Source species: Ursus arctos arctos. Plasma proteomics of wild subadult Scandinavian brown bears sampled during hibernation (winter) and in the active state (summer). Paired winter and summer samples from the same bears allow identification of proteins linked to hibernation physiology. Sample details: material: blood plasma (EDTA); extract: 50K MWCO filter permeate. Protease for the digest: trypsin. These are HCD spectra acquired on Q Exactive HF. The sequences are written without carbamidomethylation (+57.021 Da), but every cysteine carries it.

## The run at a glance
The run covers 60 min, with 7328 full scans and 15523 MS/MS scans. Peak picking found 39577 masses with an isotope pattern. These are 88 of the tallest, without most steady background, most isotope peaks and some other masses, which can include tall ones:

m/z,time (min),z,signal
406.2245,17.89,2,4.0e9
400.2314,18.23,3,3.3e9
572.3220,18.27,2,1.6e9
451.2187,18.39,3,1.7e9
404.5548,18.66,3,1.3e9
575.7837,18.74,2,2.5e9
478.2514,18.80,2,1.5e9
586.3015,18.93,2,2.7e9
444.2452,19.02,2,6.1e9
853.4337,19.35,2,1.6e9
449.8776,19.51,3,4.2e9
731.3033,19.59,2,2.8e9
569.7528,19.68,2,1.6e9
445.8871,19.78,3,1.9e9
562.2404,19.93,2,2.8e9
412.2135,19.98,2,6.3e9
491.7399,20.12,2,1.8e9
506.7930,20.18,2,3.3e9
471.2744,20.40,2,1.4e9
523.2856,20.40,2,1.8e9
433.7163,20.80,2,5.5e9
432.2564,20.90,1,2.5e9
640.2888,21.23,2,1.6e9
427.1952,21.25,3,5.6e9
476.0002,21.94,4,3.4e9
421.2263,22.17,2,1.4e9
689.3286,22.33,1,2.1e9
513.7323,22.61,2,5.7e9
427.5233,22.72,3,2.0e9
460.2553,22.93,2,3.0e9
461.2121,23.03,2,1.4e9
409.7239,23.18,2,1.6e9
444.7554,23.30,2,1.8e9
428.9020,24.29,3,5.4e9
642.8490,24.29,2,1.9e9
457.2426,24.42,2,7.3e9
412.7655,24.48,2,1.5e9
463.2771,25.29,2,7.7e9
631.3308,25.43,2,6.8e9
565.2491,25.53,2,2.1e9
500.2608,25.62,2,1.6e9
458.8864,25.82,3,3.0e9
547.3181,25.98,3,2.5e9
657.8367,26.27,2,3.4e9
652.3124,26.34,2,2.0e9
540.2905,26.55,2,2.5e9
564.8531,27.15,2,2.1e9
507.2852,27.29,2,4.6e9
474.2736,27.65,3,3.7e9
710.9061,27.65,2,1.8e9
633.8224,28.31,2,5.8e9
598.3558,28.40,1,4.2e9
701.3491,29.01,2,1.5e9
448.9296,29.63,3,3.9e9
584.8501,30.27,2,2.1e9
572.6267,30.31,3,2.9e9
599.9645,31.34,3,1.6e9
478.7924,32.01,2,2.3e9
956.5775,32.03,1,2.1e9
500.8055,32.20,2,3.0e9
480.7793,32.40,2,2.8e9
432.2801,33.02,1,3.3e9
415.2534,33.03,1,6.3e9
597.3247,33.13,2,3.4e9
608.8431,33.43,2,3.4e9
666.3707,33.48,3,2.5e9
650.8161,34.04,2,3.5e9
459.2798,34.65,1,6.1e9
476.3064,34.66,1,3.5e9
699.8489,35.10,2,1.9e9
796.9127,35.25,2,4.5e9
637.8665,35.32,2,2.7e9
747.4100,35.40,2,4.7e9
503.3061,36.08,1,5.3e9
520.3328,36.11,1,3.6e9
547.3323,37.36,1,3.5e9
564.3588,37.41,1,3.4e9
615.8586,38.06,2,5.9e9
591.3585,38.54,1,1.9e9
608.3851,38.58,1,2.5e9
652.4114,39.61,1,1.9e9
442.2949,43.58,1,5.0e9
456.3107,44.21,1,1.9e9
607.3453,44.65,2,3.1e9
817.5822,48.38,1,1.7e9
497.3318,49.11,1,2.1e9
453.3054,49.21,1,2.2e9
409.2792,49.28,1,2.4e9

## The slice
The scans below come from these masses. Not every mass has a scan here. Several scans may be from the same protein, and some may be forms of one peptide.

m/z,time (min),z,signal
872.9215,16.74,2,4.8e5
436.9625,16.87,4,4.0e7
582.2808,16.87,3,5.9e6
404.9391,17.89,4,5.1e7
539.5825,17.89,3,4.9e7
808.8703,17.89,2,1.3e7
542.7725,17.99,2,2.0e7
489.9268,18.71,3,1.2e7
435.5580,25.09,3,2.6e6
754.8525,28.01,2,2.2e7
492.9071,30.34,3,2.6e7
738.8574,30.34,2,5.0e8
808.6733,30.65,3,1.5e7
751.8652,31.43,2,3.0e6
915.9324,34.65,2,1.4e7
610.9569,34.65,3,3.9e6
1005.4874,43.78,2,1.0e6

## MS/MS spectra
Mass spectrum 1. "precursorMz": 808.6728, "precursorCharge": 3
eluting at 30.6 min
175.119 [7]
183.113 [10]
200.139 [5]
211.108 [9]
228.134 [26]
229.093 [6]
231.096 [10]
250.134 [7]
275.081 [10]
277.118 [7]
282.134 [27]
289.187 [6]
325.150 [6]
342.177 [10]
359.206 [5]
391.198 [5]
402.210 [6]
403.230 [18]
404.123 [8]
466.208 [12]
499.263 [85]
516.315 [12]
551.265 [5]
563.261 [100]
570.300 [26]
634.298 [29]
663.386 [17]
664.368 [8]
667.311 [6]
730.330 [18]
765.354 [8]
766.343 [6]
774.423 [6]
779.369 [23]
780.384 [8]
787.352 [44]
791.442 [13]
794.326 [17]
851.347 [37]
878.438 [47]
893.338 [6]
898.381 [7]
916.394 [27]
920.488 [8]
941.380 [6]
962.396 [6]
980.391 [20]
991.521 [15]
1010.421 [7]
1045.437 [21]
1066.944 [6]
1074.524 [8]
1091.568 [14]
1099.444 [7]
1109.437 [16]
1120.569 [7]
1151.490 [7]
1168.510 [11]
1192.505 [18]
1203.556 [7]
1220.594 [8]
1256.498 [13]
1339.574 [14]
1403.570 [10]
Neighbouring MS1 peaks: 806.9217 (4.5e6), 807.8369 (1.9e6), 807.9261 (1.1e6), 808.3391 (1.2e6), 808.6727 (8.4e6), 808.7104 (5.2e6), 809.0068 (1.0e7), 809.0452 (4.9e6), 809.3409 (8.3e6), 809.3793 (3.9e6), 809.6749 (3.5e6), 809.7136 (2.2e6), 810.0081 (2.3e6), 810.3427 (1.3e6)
Proposed sequence: INNCEFDKFFEEGCAPGSM[Oxidation]R
Match confidence: 0.99
From: Serotransferrin (TF, A0A452RUE7, Ursus americanus)
Marked peaks:
175.119 [7] [y(1)]
183.113 [10] [n/a]
200.139 [5] [a(2)]
211.108 [9] [b(2)-NH3]
228.134 [26] [b(2)]
229.093 [6] [n/a]
231.096 [10] [n/a]
250.134 [7] [y(5)-CH4SO(2+)]
275.081 [10] [n/a]
277.118 [7] [n/a]
282.134 [27] [y(5)(2+)]
289.187 [6] [n/a]
325.150 [6] [b(3)-NH3]
342.177 [10] [b(3)]
359.206 [5] [n/a]
391.198 [5] [internal-FDK]
402.210 [6] [y(4)-CH4SO]
403.230 [18] [n/a]
404.123 [8] [internal-NCE]
466.208 [12] [y(4)]
499.263 [85] [y(5)-CH4SO]
516.315 [12] [n/a]
551.265 [5] [n/a]
563.261 [100] [y(5)]
570.300 [26] [y(6)-CH4SO]
634.298 [29] [y(6)]
663.386 [17] [n/a]
664.368 [8] [n/a]
667.311 [6] [n/a]
730.330 [18] [y(7)-CH4SO]
765.354 [8] [n/a]
766.343 [6] [y(13)(2+)]
774.423 [6] [n/a]
779.369 [23] [n/a]
780.384 [8] [n/a]
787.352 [44] [y(8)-CH4SO]
791.442 [13] [n/a]
794.326 [17] [y(7)]
851.347 [37] [y(8)]
878.438 [47] [n/a]
893.338 [6] [b(7)]
898.381 [7] [n/a]
916.394 [27] [y(9)-CH4SO]
920.488 [8] [n/a]
941.380 [6] [n/a]
962.396 [6] [n/a]
980.391 [20] [y(9)]
991.521 [15] [n/a]
1010.421 [7] [n/a]
1045.437 [21] [y(10)-CH4SO]
1066.944 [6] [n/a]
1074.524 [8] [n/a]
1091.568 [14] [n/a]
1099.444 [7] [n/a]
1109.437 [16] [y(10)]
1120.569 [7] [n/a]
1151.490 [7] [b(9)-NH3]
1168.510 [11] [b(9)]
1192.505 [18] [y(11)-CH4SO]
1203.556 [7] [n/a]
1220.594 [8] [n/a]
1256.498 [13] [y(11)]
1339.574 [14] [y(12)-CH4SO]
1403.570 [10] [y(12)]

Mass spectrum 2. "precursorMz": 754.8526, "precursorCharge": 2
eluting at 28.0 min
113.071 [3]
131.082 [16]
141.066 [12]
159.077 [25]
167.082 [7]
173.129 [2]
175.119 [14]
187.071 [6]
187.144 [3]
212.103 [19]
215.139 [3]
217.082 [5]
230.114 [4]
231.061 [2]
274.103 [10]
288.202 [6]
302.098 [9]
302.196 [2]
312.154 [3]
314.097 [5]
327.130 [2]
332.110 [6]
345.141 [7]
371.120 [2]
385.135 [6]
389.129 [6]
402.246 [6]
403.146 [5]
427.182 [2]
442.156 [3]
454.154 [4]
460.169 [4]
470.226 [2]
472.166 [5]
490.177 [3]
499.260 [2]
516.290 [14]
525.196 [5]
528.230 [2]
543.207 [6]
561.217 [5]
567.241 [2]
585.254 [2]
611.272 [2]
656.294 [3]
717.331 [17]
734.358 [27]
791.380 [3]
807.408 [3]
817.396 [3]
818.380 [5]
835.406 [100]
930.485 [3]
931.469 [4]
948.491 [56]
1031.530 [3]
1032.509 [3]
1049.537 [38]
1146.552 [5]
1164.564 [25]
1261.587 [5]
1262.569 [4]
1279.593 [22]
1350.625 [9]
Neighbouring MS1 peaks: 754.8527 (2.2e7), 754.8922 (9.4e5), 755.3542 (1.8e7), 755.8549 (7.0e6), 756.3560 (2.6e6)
Proposed sequence: ASADDTLTW[Dioxidation]NNLR
Match confidence: 0.90
From: Serotransferrin (TF, A0A452RUE7, Ursus americanus)
Marked peaks:
113.071 [3] [n/a]
131.082 [16] [a(2)]
141.066 [12] [b(2)-H2O]
159.077 [25] [b(2)]
167.082 [7] [n/a]
173.129 [2] [n/a]
175.119 [14] [y(1)]
187.071 [6] [internal-AD]
187.144 [3] [internal-TL-CO]
212.103 [19] [b(3)-H2O]
215.139 [3] [internal-TL]
217.082 [5] [internal-DT]
230.114 [4] [b(3)]
231.061 [2] [internal-DD]
274.103 [10] [internal-SAD]
288.202 [6] [y(2)]
302.098 [9] [internal-ADD]
302.196 [2] [n/a]
312.154 [3] [n/a]
314.097 [5] [internal-DDT-H2O]
327.130 [2] [b(4)-H2O]
332.110 [6] [internal-DDT]
345.141 [7] [b(4)]
371.120 [2] [n/a]
385.135 [6] [n/a]
389.129 [6] [internal-SADD]
402.246 [6] [y(3)]
403.146 [5] [internal-ADDT]
427.182 [2] [n/a]
442.156 [3] [b(5)-H2O]
454.154 [4] [n/a]
460.169 [4] [b(5)]
470.226 [2] [n/a]
472.166 [5] [n/a]
490.177 [3] [n/a]
499.260 [2] [y(4)-NH3]
516.290 [14] [y(4)]
525.196 [5] [n/a]
528.230 [2] [n/a]
543.207 [6] [b(6)-H2O]
561.217 [5] [b(6)]
567.241 [2] [n/a]
585.254 [2] [n/a]
611.272 [2] [n/a]
656.294 [3] [b(7)-H2O]
717.331 [17] [y(5)-NH3]
734.358 [27] [y(5)]
791.380 [3] [n/a]
807.408 [3] [n/a]
817.396 [3] [y(6)-H2O]
818.380 [5] [y(6)-NH3]
835.406 [100] [y(6)]
930.485 [3] [y(7)-H2O]
931.469 [4] [y(7)-NH3]
948.491 [56] [y(7)]
1031.530 [3] [y(8)-H2O]
1032.509 [3] [y(8)-NH3]
1049.537 [38] [y(8)]
1146.552 [5] [y(9)-H2O]
1164.564 [25] [y(9)]
1261.587 [5] [y(10)-H2O]
1262.569 [4] [y(10)-NH3]
1279.593 [22] [y(10)]
1350.625 [9] [y(11)]

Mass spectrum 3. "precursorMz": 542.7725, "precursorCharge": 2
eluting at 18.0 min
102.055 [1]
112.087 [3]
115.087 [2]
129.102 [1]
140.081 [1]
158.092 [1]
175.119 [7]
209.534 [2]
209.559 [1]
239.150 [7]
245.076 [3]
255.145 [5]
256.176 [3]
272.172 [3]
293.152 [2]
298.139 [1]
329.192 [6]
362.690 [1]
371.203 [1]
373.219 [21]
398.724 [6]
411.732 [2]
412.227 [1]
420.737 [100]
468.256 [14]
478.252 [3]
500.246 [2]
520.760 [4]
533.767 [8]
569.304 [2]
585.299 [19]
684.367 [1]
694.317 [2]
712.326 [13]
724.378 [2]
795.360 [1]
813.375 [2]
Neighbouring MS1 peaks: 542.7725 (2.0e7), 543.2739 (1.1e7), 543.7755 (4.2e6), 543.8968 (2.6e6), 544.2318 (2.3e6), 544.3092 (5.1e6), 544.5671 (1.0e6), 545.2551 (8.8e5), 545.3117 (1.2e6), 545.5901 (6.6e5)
Proposed sequence: EDVRPDTPR
Match confidence: 0.99
From: Serotransferrin (TF, A0A452RUE7, Ursus americanus)
Marked peaks:
102.055 [1] [a(1)]
112.087 [3] [R-NH3 immonium]
115.087 [2] [n/a]
129.102 [1] [n/a]
140.081 [1] [n/a]
158.092 [1] [y(1)-NH3]
175.119 [7] [y(1)]
209.534 [2] [n/a]
209.559 [1] [n/a]
239.150 [7] [n/a]
245.076 [3] [b(2)]
255.145 [5] [y(2)-NH3]
256.176 [3] [internal-VR]
272.172 [3] [y(2)]
293.152 [2] [y(5)(2+)]
298.139 [1] [n/a]
329.192 [6] [n/a]
362.690 [1] [y(6)-NH3(2+)]
371.203 [1] [y(6)(2+)]
373.219 [21] [y(3)]
398.724 [6] [n/a]
411.732 [2] [y(7)-H2O(2+)]
412.227 [1] [y(7)-NH3(2+)]
420.737 [100] [y(7)(2+)]
468.256 [14] [internal-DVRP]
478.252 [3] [y(8)(2+)]
500.246 [2] [b(4)]
520.760 [4] [n/a]
533.767 [8] [parent-H2O(2+)]
569.304 [2] [n/a]
585.299 [19] [y(5)]
684.367 [1] [n/a]
694.317 [2] [b(6)-H2O]
712.326 [13] [b(6)]
724.378 [2] [y(6)-NH3]
795.360 [1] [b(7)-H2O]
813.375 [2] [b(7)]

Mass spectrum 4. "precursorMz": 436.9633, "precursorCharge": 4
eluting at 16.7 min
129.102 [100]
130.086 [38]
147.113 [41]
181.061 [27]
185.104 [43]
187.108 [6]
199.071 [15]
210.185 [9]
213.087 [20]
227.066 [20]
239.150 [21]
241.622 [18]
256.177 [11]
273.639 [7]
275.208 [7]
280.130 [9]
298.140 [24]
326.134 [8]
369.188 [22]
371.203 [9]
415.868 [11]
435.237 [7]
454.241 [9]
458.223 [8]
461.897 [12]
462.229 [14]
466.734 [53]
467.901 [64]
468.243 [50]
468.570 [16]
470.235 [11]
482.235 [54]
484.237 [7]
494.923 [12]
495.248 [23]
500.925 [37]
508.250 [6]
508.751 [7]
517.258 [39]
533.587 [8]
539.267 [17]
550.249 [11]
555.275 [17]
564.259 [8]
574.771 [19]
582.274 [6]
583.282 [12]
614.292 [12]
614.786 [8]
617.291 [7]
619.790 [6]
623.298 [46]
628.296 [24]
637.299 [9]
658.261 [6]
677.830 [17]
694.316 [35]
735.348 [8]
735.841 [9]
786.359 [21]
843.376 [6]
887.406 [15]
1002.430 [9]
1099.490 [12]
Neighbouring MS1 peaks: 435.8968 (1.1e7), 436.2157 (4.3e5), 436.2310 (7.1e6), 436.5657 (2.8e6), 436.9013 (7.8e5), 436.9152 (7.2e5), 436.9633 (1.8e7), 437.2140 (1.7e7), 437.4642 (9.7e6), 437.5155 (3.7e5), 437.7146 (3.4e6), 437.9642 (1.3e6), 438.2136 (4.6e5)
Proposed sequence: EDVRPDTPRDECKK
Match confidence: 0.99
From: Serotransferrin (TF, A0A452RUE7, Ursus americanus)
Marked peaks:
129.102 [100] [y(1)-H2O]
130.086 [38] [y(1)-NH3]
147.113 [41] [y(1)]
181.061 [27] [n/a]
185.104 [43] [n/a]
187.108 [6] [n/a]
199.071 [15] [n/a]
210.185 [9] [n/a]
213.087 [20] [internal-PD]
227.066 [20] [b(2)-H2O]
239.150 [21] [n/a]
241.622 [18] [b(4)-H2O(2+)]
256.177 [11] [internal-VR]
273.639 [7] [y(4)-H2O(2+)]
275.208 [7] [y(2)]
280.130 [9] [n/a]
298.140 [24] [n/a]
326.134 [8] [b(3)-H2O]
369.188 [22] [internal-RPD]
371.203 [9] [internal-DVR]
415.868 [11] [y(10)(3+)]
435.237 [7] [y(3)]
454.241 [9] [n/a]
458.223 [8] [y(7)-NH3(2+)]
461.897 [12] [n/a]
462.229 [14] [n/a]
466.734 [53] [y(7)(2+)]
467.901 [64] [y(11)(3+)]
468.243 [50] [n/a]
468.570 [16] [n/a]
470.235 [11] [internal-RPDT]
482.235 [54] [b(4)-H2O]
484.237 [7] [n/a]
494.923 [12] [n/a]
495.248 [23] [n/a]
500.925 [37] [y(12)(3+)]
508.250 [6] [y(8)-H2O(2+)]
508.751 [7] [y(8)-H2O(2+) iso1]
517.258 [39] [y(8)(2+)]
533.587 [8] [n/a]
539.267 [17] [y(13)(3+)]
550.249 [11] [n/a]
555.275 [17] [n/a]
564.259 [8] [n/a]
574.771 [19] [y(9)(2+)]
582.274 [6] [b(10)-H2O(2+)]
583.282 [12] [n/a]
614.292 [12] [y(10)-H2O(2+)]
614.786 [8] [y(10)-NH3(2+)]
617.291 [7] [n/a]
619.790 [6] [n/a]
623.298 [46] [y(10)(2+)]
628.296 [24] [n/a]
637.299 [9] [n/a]
658.261 [6] [internal-PRDEC]
677.830 [17] [n/a]
694.316 [35] [b(6)-H2O]
735.348 [8] [n/a]
735.841 [9] [n/a]
786.359 [21] [internal-PRDECK]
843.376 [6] [n/a]
887.406 [15] [n/a]
1002.430 [9] [n/a]
1099.490 [12] [n/a]

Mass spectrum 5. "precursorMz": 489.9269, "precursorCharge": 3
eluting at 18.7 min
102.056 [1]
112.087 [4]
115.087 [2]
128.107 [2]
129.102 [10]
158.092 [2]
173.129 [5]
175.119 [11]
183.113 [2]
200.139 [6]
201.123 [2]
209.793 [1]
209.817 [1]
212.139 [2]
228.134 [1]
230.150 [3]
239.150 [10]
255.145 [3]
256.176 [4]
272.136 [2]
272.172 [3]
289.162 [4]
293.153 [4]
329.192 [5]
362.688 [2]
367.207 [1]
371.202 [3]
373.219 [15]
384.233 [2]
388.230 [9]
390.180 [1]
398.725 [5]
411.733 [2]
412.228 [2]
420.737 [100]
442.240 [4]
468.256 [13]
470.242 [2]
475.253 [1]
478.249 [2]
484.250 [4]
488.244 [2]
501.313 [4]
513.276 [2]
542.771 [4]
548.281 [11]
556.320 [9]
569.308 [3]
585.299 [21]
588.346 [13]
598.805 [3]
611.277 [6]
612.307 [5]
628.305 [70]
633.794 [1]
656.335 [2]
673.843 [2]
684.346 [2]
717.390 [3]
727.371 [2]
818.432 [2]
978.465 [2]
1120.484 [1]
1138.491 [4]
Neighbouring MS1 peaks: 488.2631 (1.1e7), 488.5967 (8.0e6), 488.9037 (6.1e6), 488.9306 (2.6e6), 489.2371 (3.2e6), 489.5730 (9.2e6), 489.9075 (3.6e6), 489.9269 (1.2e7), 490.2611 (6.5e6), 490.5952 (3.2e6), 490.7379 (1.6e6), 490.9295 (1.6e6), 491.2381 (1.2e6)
Compared with scan 3, this peptide measures about 383.23 Da heavier. Recurring here: that scan's y(1), y(2), y(3), y(5), y(5)(2+), y(6)(2+), y(7)(2+) and y(8)(2+). Shifted by that mass: that scan's b(2) to 628.31 (b(5) here).
Proposed sequence: NLREDVRPDTPR
Match confidence: 0.99
From: Serotransferrin (TF, A0A452RUE7, Ursus americanus)
Marked peaks:
102.056 [1] [E immonium]
112.087 [4] [R-NH3 immonium]
115.087 [2] [n/a]
128.107 [2] [n/a]
129.102 [10] [n/a]
158.092 [2] [y(1)-NH3]
173.129 [5] [n/a]
175.119 [11] [y(1)]
183.113 [2] [n/a]
200.139 [6] [a(2)]
201.123 [2] [n/a]
209.793 [1] [n/a]
209.817 [1] [n/a]
212.139 [2] [n/a]
228.134 [1] [b(2)]
230.150 [3] [n/a]
239.150 [10] [n/a]
255.145 [3] [y(2)-NH3]
256.176 [4] [internal-VR]
272.136 [2] [n/a]
272.172 [3] [y(2)]
289.162 [4] [n/a]
293.153 [4] [y(5)(2+)]
329.192 [5] [n/a]
362.688 [2] [y(6)-NH3(2+)]
367.207 [1] [b(3)-NH3]
371.202 [3] [y(6)(2+)]
373.219 [15] [y(3)]
384.233 [2] [b(3)]
388.230 [9] [n/a]
390.180 [1] [n/a]
398.725 [5] [n/a]
411.733 [2] [y(7)-H2O(2+)]
412.228 [2] [y(7)-NH3(2+)]
420.737 [100] [y(7)(2+)]
442.240 [4] [b(7)(2+)]
468.256 [13] [internal-DVRP]
470.242 [2] [n/a]
475.253 [1] [n/a]
478.249 [2] [y(8)(2+)]
484.250 [4] [parent-NH3(3+)]
488.244 [2] [y(4)]
501.313 [4] [n/a]
513.276 [2] [b(4)]
542.771 [4] [y(9)(2+)]
548.281 [11] [b(9)(2+)]
556.320 [9] [n/a]
569.308 [3] [n/a]
585.299 [21] [y(5)]
588.346 [13] [n/a]
598.805 [3] [b(10)(2+)]
611.277 [6] [b(5)-NH3]
612.307 [5] [y(10)-NH3(2+)]
628.305 [70] [b(5)]
633.794 [1] [n/a]
656.335 [2] [n/a]
673.843 [2] [n/a]
684.346 [2] [n/a]
717.390 [3] [n/a]
727.371 [2] [b(6)]
818.432 [2] [n/a]
978.465 [2] [n/a]
1120.484 [1] [n/a]
1138.491 [4] [n/a]

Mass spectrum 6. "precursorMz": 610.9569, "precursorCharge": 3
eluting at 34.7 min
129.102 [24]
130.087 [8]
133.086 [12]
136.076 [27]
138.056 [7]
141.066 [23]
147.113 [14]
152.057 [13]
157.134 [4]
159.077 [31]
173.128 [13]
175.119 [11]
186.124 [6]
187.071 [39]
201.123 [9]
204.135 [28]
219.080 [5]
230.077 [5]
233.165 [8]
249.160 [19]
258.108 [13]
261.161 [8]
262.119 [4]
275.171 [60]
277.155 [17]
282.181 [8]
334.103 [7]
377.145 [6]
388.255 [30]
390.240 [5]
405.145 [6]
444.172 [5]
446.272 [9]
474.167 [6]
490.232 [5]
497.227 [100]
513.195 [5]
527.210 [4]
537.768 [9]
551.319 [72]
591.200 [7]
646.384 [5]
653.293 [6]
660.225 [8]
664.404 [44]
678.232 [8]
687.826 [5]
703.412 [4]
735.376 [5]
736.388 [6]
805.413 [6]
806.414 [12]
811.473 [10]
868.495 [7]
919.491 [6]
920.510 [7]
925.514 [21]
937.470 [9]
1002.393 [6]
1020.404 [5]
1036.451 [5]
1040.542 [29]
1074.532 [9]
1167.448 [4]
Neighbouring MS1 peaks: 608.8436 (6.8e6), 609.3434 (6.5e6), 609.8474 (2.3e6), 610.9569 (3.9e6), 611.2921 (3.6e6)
Proposed sequence: GEADAM[Oxidation]SLDGGFIYIAGK
Match confidence: 0.99
From: Serotransferrin (TF, A0A452RUE7, Ursus americanus)
Marked peaks:
129.102 [24] [y(1)-H2O]
130.087 [8] [y(1)-NH3]
133.086 [12] [n/a]
136.076 [27] [Y immonium]
138.056 [7] [n/a]
141.066 [23] [n/a]
147.113 [14] [y(1)]
152.057 [13] [n/a]
157.134 [4] [n/a]
159.077 [31] [a(2)]
173.128 [13] [internal-SL-CO]
175.119 [11] [n/a]
186.124 [6] [y(2)-H2O]
187.071 [39] [b(2)]
201.123 [9] [internal-SL]
204.135 [28] [y(2)]
219.080 [5] [internal-AM[Oxidation]]
230.077 [5] [internal-DGG]
233.165 [8] [internal-FI-CO]
249.160 [19] [internal-IY-CO]
258.108 [13] [b(3)]
261.161 [8] [internal-FI]
262.119 [4] [internal-GGF]
275.171 [60] [y(3)]
277.155 [17] [internal-IY]
282.181 [8] [n/a]
334.103 [7] [n/a]
377.145 [6] [internal-DGGF]
388.255 [30] [y(4)]
390.240 [5] [internal-IYI]
405.145 [6] [internal-ADAM[Oxidation]]
444.172 [5] [b(5)]
446.272 [9] [n/a]
474.167 [6] [n/a]
490.232 [5] [n/a]
497.227 [100] [n/a]
513.195 [5] [n/a]
527.210 [4] [b(6)-CH4SO]
537.768 [9] [n/a]
551.319 [72] [y(5)]
591.200 [7] [n/a]
646.384 [5] [n/a]
653.293 [6] [n/a]
660.225 [8] [b(7)-H2O]
664.404 [44] [y(6)]
678.232 [8] [n/a]
687.826 [5] [n/a]
703.412 [4] [n/a]
735.376 [5] [n/a]
736.388 [6] [n/a]
805.413 [6] [n/a]
806.414 [12] [n/a]
811.473 [10] [y(7)]
868.495 [7] [y(8)]
919.491 [6] [n/a]
920.510 [7] [n/a]
925.514 [21] [y(9)]
937.470 [9] [n/a]
1002.393 [6] [b(11)-H2O]
1020.404 [5] [b(11)]
1036.451 [5] [n/a]
1040.542 [29] [y(10)]
1074.532 [9] [n/a]
1167.448 [4] [n/a]

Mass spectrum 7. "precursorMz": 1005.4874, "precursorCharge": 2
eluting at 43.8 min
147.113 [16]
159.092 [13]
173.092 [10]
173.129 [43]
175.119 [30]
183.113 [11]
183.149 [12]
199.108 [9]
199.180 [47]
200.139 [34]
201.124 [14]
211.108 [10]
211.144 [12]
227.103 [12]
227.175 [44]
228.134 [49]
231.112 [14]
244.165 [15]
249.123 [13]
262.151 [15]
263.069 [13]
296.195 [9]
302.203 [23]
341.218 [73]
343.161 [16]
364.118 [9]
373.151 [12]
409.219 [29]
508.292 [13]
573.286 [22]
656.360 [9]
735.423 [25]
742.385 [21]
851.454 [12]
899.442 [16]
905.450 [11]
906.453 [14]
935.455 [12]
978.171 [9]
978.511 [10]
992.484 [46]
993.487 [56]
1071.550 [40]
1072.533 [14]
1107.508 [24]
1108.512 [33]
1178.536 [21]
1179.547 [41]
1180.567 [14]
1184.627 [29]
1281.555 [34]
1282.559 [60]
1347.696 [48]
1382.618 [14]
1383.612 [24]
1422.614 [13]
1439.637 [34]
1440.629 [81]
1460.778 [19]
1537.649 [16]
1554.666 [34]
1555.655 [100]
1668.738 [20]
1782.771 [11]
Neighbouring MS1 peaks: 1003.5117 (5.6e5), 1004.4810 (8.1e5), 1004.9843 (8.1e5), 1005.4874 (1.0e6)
Proposed sequence: M[Oxidation]DTWLYLGYEYVTALR
Match confidence: 0.90
From: Serotransferrin (TF, A0A452RUE7, Ursus americanus)
Marked peaks:
147.113 [16] [n/a]
159.092 [13] [W immonium]
173.092 [10] [n/a]
173.129 [43] [n/a]
175.119 [30] [y(1)]
183.113 [11] [n/a]
183.149 [12] [n/a]
199.108 [9] [n/a]
199.180 [47] [n/a]
200.139 [34] [n/a]
201.124 [14] [n/a]
211.108 [10] [n/a]
211.144 [12] [n/a]
227.103 [12] [n/a]
227.175 [44] [n/a]
228.134 [49] [n/a]
231.112 [14] [n/a]
244.165 [15] [n/a]
249.123 [13] [n/a]
262.151 [15] [n/a]
263.069 [13] [b(2)]
296.195 [9] [n/a]
302.203 [23] [n/a]
341.218 [73] [n/a]
343.161 [16] [n/a]
364.118 [9] [b(3)]
373.151 [12] [n/a]
409.219 [29] [n/a]
508.292 [13] [n/a]
573.286 [22] [n/a]
656.360 [9] [n/a]
735.423 [25] [n/a]
742.385 [21] [n/a]
851.454 [12] [y(7)]
899.442 [16] [n/a]
905.450 [11] [n/a]
906.453 [14] [n/a]
935.455 [12] [n/a]
978.171 [9] [n/a]
978.511 [10] [n/a]
992.484 [46] [n/a]
993.487 [56] [n/a]
1071.550 [40] [y(9)]
1072.533 [14] [n/a]
1107.508 [24] [n/a]
1108.512 [33] [n/a]
1178.536 [21] [n/a]
1179.547 [41] [n/a]
1180.567 [14] [n/a]
1184.627 [29] [y(10)]
1281.555 [34] [n/a]
1282.559 [60] [n/a]
1347.696 [48] [y(11)]
1382.618 [14] [n/a]
1383.612 [24] [n/a]
1422.614 [13] [n/a]
1439.637 [34] [n/a]
1440.629 [81] [n/a]
1460.778 [19] [y(12)]
1537.649 [16] [n/a]
1554.666 [34] [n/a]
1555.655 [100] [n/a]
1668.738 [20] [n/a]
1782.771 [11] [n/a]

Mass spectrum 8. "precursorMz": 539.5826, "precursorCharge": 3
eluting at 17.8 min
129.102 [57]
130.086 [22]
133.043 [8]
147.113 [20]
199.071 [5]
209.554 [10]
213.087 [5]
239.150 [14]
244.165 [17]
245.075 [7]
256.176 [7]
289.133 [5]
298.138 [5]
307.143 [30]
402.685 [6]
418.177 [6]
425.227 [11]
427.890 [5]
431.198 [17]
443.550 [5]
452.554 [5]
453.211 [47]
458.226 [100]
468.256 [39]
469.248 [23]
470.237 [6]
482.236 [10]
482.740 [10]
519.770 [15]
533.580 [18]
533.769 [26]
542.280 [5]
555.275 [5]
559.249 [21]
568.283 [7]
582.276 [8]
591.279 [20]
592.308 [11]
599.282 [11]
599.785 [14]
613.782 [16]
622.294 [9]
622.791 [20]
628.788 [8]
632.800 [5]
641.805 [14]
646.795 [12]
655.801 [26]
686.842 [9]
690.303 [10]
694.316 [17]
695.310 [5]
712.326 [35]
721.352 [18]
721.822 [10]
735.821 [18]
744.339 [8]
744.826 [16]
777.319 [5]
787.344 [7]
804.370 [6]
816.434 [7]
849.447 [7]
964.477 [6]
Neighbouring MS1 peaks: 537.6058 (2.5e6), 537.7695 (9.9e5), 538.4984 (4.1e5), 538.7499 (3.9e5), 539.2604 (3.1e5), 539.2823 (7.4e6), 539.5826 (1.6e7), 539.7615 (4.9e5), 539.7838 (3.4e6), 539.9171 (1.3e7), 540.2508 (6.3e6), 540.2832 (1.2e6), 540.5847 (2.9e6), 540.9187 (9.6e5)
Against scan 4, this peptide measures about 128.10 Da lighter. Shared peaks include scan 4's y(1). Shifted by that mass, divided by the ion's charge: that scan's y(3) to 307.14 (y(2) here), y(7)(2+) to 402.69 (y(6)(2+) here), y(8)(2+) to 453.21 (y(7)(2+) here), y(10)(2+) to 559.25 (y(9)(2+) here), y(12)(3+) to 458.23 (y(11)(3+) here).
Proposed sequence: EDVRPDTPRDECK
Match confidence: 0.99
From: Serotransferrin (TF, A0A452RUE7, Ursus americanus)
Marked peaks:
129.102 [57] [y(1)-H2O]
130.086 [22] [y(1)-NH3]
133.043 [8] [C(cam) immonium]
147.113 [20] [y(1)]
199.071 [5] [n/a]
209.554 [10] [n/a]
213.087 [5] [internal-PD]
239.150 [14] [n/a]
244.165 [17] [n/a]
245.075 [7] [b(2)]
256.176 [7] [internal-VR]
289.133 [5] [y(2)-H2O]
298.138 [5] [n/a]
307.143 [30] [y(2)]
402.685 [6] [y(6)(2+)]
418.177 [6] [y(3)-H2O]
425.227 [11] [n/a]
427.890 [5] [n/a]
431.198 [17] [n/a]
443.550 [5] [n/a]
452.554 [5] [n/a]
453.211 [47] [y(7)(2+)]
458.226 [100] [y(11)(3+)]
468.256 [39] [internal-DVRP]
469.248 [23] [n/a]
470.237 [6] [internal-RPDT]
482.236 [10] [b(4)-H2O]
482.740 [10] [n/a]
519.770 [15] [n/a]
533.580 [18] [parent-H2O(3+)]
533.769 [26] [b(9)(2+)]
542.280 [5] [n/a]
555.275 [5] [n/a]
559.249 [21] [y(9)(2+)]
568.283 [7] [n/a]
582.276 [8] [b(10)-H2O(2+)]
591.279 [20] [b(10)(2+)]
592.308 [11] [n/a]
599.282 [11] [n/a]
599.785 [14] [n/a]
613.782 [16] [n/a]
622.294 [9] [n/a]
622.791 [20] [n/a]
628.788 [8] [y(10)-NH3(2+)]
632.800 [5] [n/a]
641.805 [14] [n/a]
646.795 [12] [b(11)-H2O(2+)]
655.801 [26] [b(11)(2+)]
686.842 [9] [y(11)(2+)]
690.303 [10] [n/a]
694.316 [17] [b(6)-H2O]
695.310 [5] [b(6)-NH3]
712.326 [35] [b(6)]
721.352 [18] [n/a]
721.822 [10] [n/a]
735.821 [18] [b(12)(2+)]
744.339 [8] [y(12)(2+)]
744.826 [16] [n/a]
777.319 [5] [n/a]
787.344 [7] [y(6)-NH3]
804.370 [6] [y(6)]
816.434 [7] [n/a]
849.447 [7] [n/a]
964.477 [6] [n/a]

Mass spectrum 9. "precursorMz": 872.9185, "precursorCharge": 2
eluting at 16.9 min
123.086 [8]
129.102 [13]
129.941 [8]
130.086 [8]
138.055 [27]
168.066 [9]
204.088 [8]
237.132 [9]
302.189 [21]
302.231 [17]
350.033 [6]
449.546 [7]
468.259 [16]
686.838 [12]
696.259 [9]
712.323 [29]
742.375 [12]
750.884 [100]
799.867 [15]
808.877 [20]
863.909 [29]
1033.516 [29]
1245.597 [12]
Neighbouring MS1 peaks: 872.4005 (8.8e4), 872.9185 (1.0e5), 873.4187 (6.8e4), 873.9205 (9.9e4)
Relative to scan 8, the neutral mass is about 128.10 Da heavier. Recurring here: that scan's b(6). Moved by the same mass, divided by the ion's charge: scan 8's b(12)(2+) to 799.87 (b(13)(2+) here), y(11)(2+) to 750.88 (y(12)(2+) here).
Proposed sequence: EDVRPDTPRDECKK
Match confidence: 0.90
From: Serotransferrin (TF, A0A452RUE7, Ursus americanus)
Marked peaks:
123.086 [8] [n/a]
129.102 [13] [y(1)-H2O]
129.941 [8] [n/a]
130.086 [8] [y(1)-NH3]
138.055 [27] [n/a]
168.066 [9] [n/a]
204.088 [8] [n/a]
237.132 [9] [n/a]
302.189 [21] [n/a]
302.231 [17] [n/a]
350.033 [6] [n/a]
449.546 [7] [n/a]
468.259 [16] [internal-DVRP]
686.838 [12] [n/a]
696.259 [9] [n/a]
712.323 [29] [b(6)]
742.375 [12] [y(12)-NH3(2+)]
750.884 [100] [y(12)(2+)]
799.867 [15] [b(13)(2+)]
808.877 [20] [n/a]
863.909 [29] [parent-H2O(2+)]
1033.516 [29] [y(8)]
1245.597 [12] [y(10)]

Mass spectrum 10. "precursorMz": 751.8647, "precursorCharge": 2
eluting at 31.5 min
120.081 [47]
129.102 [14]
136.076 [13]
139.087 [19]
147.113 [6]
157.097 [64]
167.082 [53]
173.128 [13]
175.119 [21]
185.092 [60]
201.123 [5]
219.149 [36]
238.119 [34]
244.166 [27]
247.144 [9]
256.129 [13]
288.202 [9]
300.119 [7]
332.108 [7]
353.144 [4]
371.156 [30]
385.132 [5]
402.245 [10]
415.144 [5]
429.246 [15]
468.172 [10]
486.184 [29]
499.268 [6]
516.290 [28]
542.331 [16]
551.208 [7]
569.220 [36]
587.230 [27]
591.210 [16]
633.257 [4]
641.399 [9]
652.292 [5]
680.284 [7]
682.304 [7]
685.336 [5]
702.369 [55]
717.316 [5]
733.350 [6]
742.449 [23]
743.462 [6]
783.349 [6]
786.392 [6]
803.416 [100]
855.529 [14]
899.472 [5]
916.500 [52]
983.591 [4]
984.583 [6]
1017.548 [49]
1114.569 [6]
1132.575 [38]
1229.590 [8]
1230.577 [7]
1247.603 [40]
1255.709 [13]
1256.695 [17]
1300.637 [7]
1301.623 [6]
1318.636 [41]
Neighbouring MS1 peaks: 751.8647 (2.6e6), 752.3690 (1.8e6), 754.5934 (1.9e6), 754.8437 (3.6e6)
Against scan 2, the neutral mass is about 5.98 Da lighter. Shared peaks include that scan's y(1), y(2), y(3) and y(4).
Proposed sequence: [Delta:H(2)C(2)]-ASADDTLTWNNLR
Match confidence: 0.85
From: Serotransferrin (TF, A0A452RUE7, Ursus americanus)
Marked peaks:
120.081 [47] [n/a]
129.102 [14] [n/a]
136.076 [13] [n/a]
139.087 [19] [n/a]
147.113 [6] [n/a]
157.097 [64] [a(2)]
167.082 [53] [b(2)-H2O]
173.128 [13] [n/a]
175.119 [21] [y(1)]
185.092 [60] [b(2)]
201.123 [5] [n/a]
219.149 [36] [n/a]
238.119 [34] [b(3)-H2O]
244.166 [27] [n/a]
247.144 [9] [n/a]
256.129 [13] [b(3)]
288.202 [9] [y(2)]
300.119 [7] [n/a]
332.108 [7] [internal-DDT]
353.144 [4] [b(4)-H2O]
371.156 [30] [b(4)]
385.132 [5] [n/a]
402.245 [10] [y(3)]
415.144 [5] [n/a]
429.246 [15] [n/a]
468.172 [10] [b(5)-H2O]
486.184 [29] [b(5)]
499.268 [6] [n/a]
516.290 [28] [y(4)]
542.331 [16] [n/a]
551.208 [7] [n/a]
569.220 [36] [b(6)-H2O]
587.230 [27] [b(6)]
591.210 [16] [n/a]
633.257 [4] [n/a]
641.399 [9] [n/a]
652.292 [5] [n/a]
680.284 [7] [n/a]
682.304 [7] [b(7)-H2O]
685.336 [5] [y(5)-NH3]
702.369 [55] [y(5)]
717.316 [5] [n/a]
733.350 [6] [n/a]
742.449 [23] [n/a]
743.462 [6] [n/a]
783.349 [6] [b(8)-H2O]
786.392 [6] [y(6)-NH3]
803.416 [100] [y(6)]
855.529 [14] [n/a]
899.472 [5] [y(7)-NH3]
916.500 [52] [y(7)]
983.591 [4] [n/a]
984.583 [6] [n/a]
1017.548 [49] [y(8)]
1114.569 [6] [y(9)-H2O]
1132.575 [38] [y(9)]
1229.590 [8] [y(10)-H2O]
1230.577 [7] [y(10)-NH3]
1247.603 [40] [y(10)]
1255.709 [13] [n/a]
1256.695 [17] [n/a]
1300.637 [7] [y(11)-H2O]
1301.623 [6] [y(11)-NH3]
1318.636 [41] [y(11)]

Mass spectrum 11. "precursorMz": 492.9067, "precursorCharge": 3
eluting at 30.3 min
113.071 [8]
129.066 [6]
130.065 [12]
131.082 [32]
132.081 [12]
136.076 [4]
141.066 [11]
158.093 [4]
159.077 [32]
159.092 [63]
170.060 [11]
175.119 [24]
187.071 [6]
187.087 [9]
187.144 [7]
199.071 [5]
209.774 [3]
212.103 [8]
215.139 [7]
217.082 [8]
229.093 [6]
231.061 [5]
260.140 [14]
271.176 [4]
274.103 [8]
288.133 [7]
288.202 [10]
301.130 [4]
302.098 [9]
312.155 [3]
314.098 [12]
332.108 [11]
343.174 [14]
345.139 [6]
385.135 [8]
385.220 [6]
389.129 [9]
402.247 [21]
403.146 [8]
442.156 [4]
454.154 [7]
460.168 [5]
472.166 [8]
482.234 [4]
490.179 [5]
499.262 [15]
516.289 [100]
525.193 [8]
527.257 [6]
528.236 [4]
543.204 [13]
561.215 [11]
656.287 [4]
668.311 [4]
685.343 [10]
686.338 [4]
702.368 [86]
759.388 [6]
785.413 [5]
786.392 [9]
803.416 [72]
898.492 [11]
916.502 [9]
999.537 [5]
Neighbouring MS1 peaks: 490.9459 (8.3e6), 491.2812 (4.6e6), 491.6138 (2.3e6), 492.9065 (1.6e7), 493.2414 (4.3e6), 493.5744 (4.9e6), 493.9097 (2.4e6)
Against scan 10, the neutral mass is about 26.02 Da lighter. Recurring here: that scan's y(1), y(2), y(3), y(4), y(5), y(6) and y(7). Moved by the same mass: scan 10's b(2) to 159.08, b(4) to 345.14, b(5) to 460.17, b(6) to 561.22.
Proposed sequence: ASADDTLTWNNLR
Match confidence: 0.99
From: Serotransferrin (TF, A0A452RUE7, Ursus americanus)
Marked peaks:
113.071 [8] [n/a]
129.066 [6] [n/a]
130.065 [12] [n/a]
131.082 [32] [a(2)]
132.081 [12] [n/a]
136.076 [4] [n/a]
141.066 [11] [b(2)-H2O]
158.093 [4] [y(1)-NH3]
159.077 [32] [b(2)]
159.092 [63] [W immonium]
170.060 [11] [n/a]
175.119 [24] [y(1)]
187.071 [6] [internal-AD]
187.087 [9] [n/a]
187.144 [7] [internal-TL-CO]
199.071 [5] [internal-DT-H2O]
209.774 [3] [n/a]
212.103 [8] [b(3)-H2O]
215.139 [7] [internal-TL]
217.082 [8] [internal-DT]
229.093 [6] [internal-NN]
231.061 [5] [internal-DD]
260.140 [14] [internal-TW-CO]
271.176 [4] [y(2)-NH3]
274.103 [8] [internal-SAD]
288.133 [7] [internal-TW]
288.202 [10] [y(2)]
301.130 [4] [internal-WN]
302.098 [9] [internal-ADD]
312.155 [3] [n/a]
314.098 [12] [internal-DDT-H2O]
332.108 [11] [internal-DDT]
343.174 [14] [y(5)-NH3(2+)]
345.139 [6] [b(4)]
385.135 [8] [n/a]
385.220 [6] [y(3)-NH3]
389.129 [9] [internal-SADD]
402.247 [21] [y(3)]
403.146 [8] [internal-ADDT]
442.156 [4] [b(5)-H2O]
454.154 [7] [n/a]
460.168 [5] [b(5)]
472.166 [8] [n/a]
482.234 [4] [n/a]
490.179 [5] [n/a]
499.262 [15] [y(4)-NH3]
516.289 [100] [y(4)]
525.193 [8] [n/a]
527.257 [6] [n/a]
528.236 [4] [n/a]
543.204 [13] [b(6)-H2O]
561.215 [11] [b(6)]
656.287 [4] [b(7)-H2O]
668.311 [4] [n/a]
685.343 [10] [y(5)-NH3]
686.338 [4] [n/a]
702.368 [86] [y(5)]
759.388 [6] [n/a]
785.413 [5] [y(6)-H2O]
786.392 [9] [y(6)-NH3]
803.416 [72] [y(6)]
898.492 [11] [y(7)-H2O]
916.502 [9] [y(7)]
999.537 [5] [y(8)-H2O]

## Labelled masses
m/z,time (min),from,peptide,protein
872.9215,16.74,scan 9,EDVRPDTPRDECKK,Serotransferrin (A0A452RUE7)
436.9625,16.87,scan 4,EDVRPDTPRDECKK,Serotransferrin (A0A452RUE7)
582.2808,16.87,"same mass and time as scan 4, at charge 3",EDVRPDTPRDECKK,Serotransferrin (A0A452RUE7)
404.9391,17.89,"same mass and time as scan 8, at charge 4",EDVRPDTPRDECK,Serotransferrin (A0A452RUE7)
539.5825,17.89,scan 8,EDVRPDTPRDECK,Serotransferrin (A0A452RUE7)
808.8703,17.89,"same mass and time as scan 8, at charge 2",EDVRPDTPRDECK,Serotransferrin (A0A452RUE7)
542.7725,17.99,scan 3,EDVRPDTPR,Serotransferrin (A0A452RUE7)
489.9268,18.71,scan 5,NLREDVRPDTPR,Serotransferrin (A0A452RUE7)
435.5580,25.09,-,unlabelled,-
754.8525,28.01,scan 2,ASADDTLTW[Dioxidation]NNLR,Serotransferrin (A0A452RUE7)
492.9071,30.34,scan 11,ASADDTLTWNNLR,Serotransferrin (A0A452RUE7)
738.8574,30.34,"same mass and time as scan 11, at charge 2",ASADDTLTWNNLR,Serotransferrin (A0A452RUE7)
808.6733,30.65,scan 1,INNCEFDKFFEEGCAPGSM[Oxidation]R,Serotransferrin (A0A452RUE7)
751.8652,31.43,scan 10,[Delta:H(2)C(2)]-ASADDTLTWNNLR,Serotransferrin (A0A452RUE7)
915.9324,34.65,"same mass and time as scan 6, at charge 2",GEADAM[Oxidation]SLDGGFIYIAGK,Serotransferrin (A0A452RUE7)
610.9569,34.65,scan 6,GEADAM[Oxidation]SLDGGFIYIAGK,Serotransferrin (A0A452RUE7)
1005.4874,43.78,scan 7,M[Oxidation]DTWLYLGYEYVTALR,Serotransferrin (A0A452RUE7)

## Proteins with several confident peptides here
- Scans 1, 2, 3, 4, 5, 6, 7, 8, 9, 10 and 11: 8 peptides of Serotransferrin (TF, A0A452RUE7, Ursus americanus). These scans cover residues 334-366, 409-426, 460-472 and 498-517 of its 709 residues.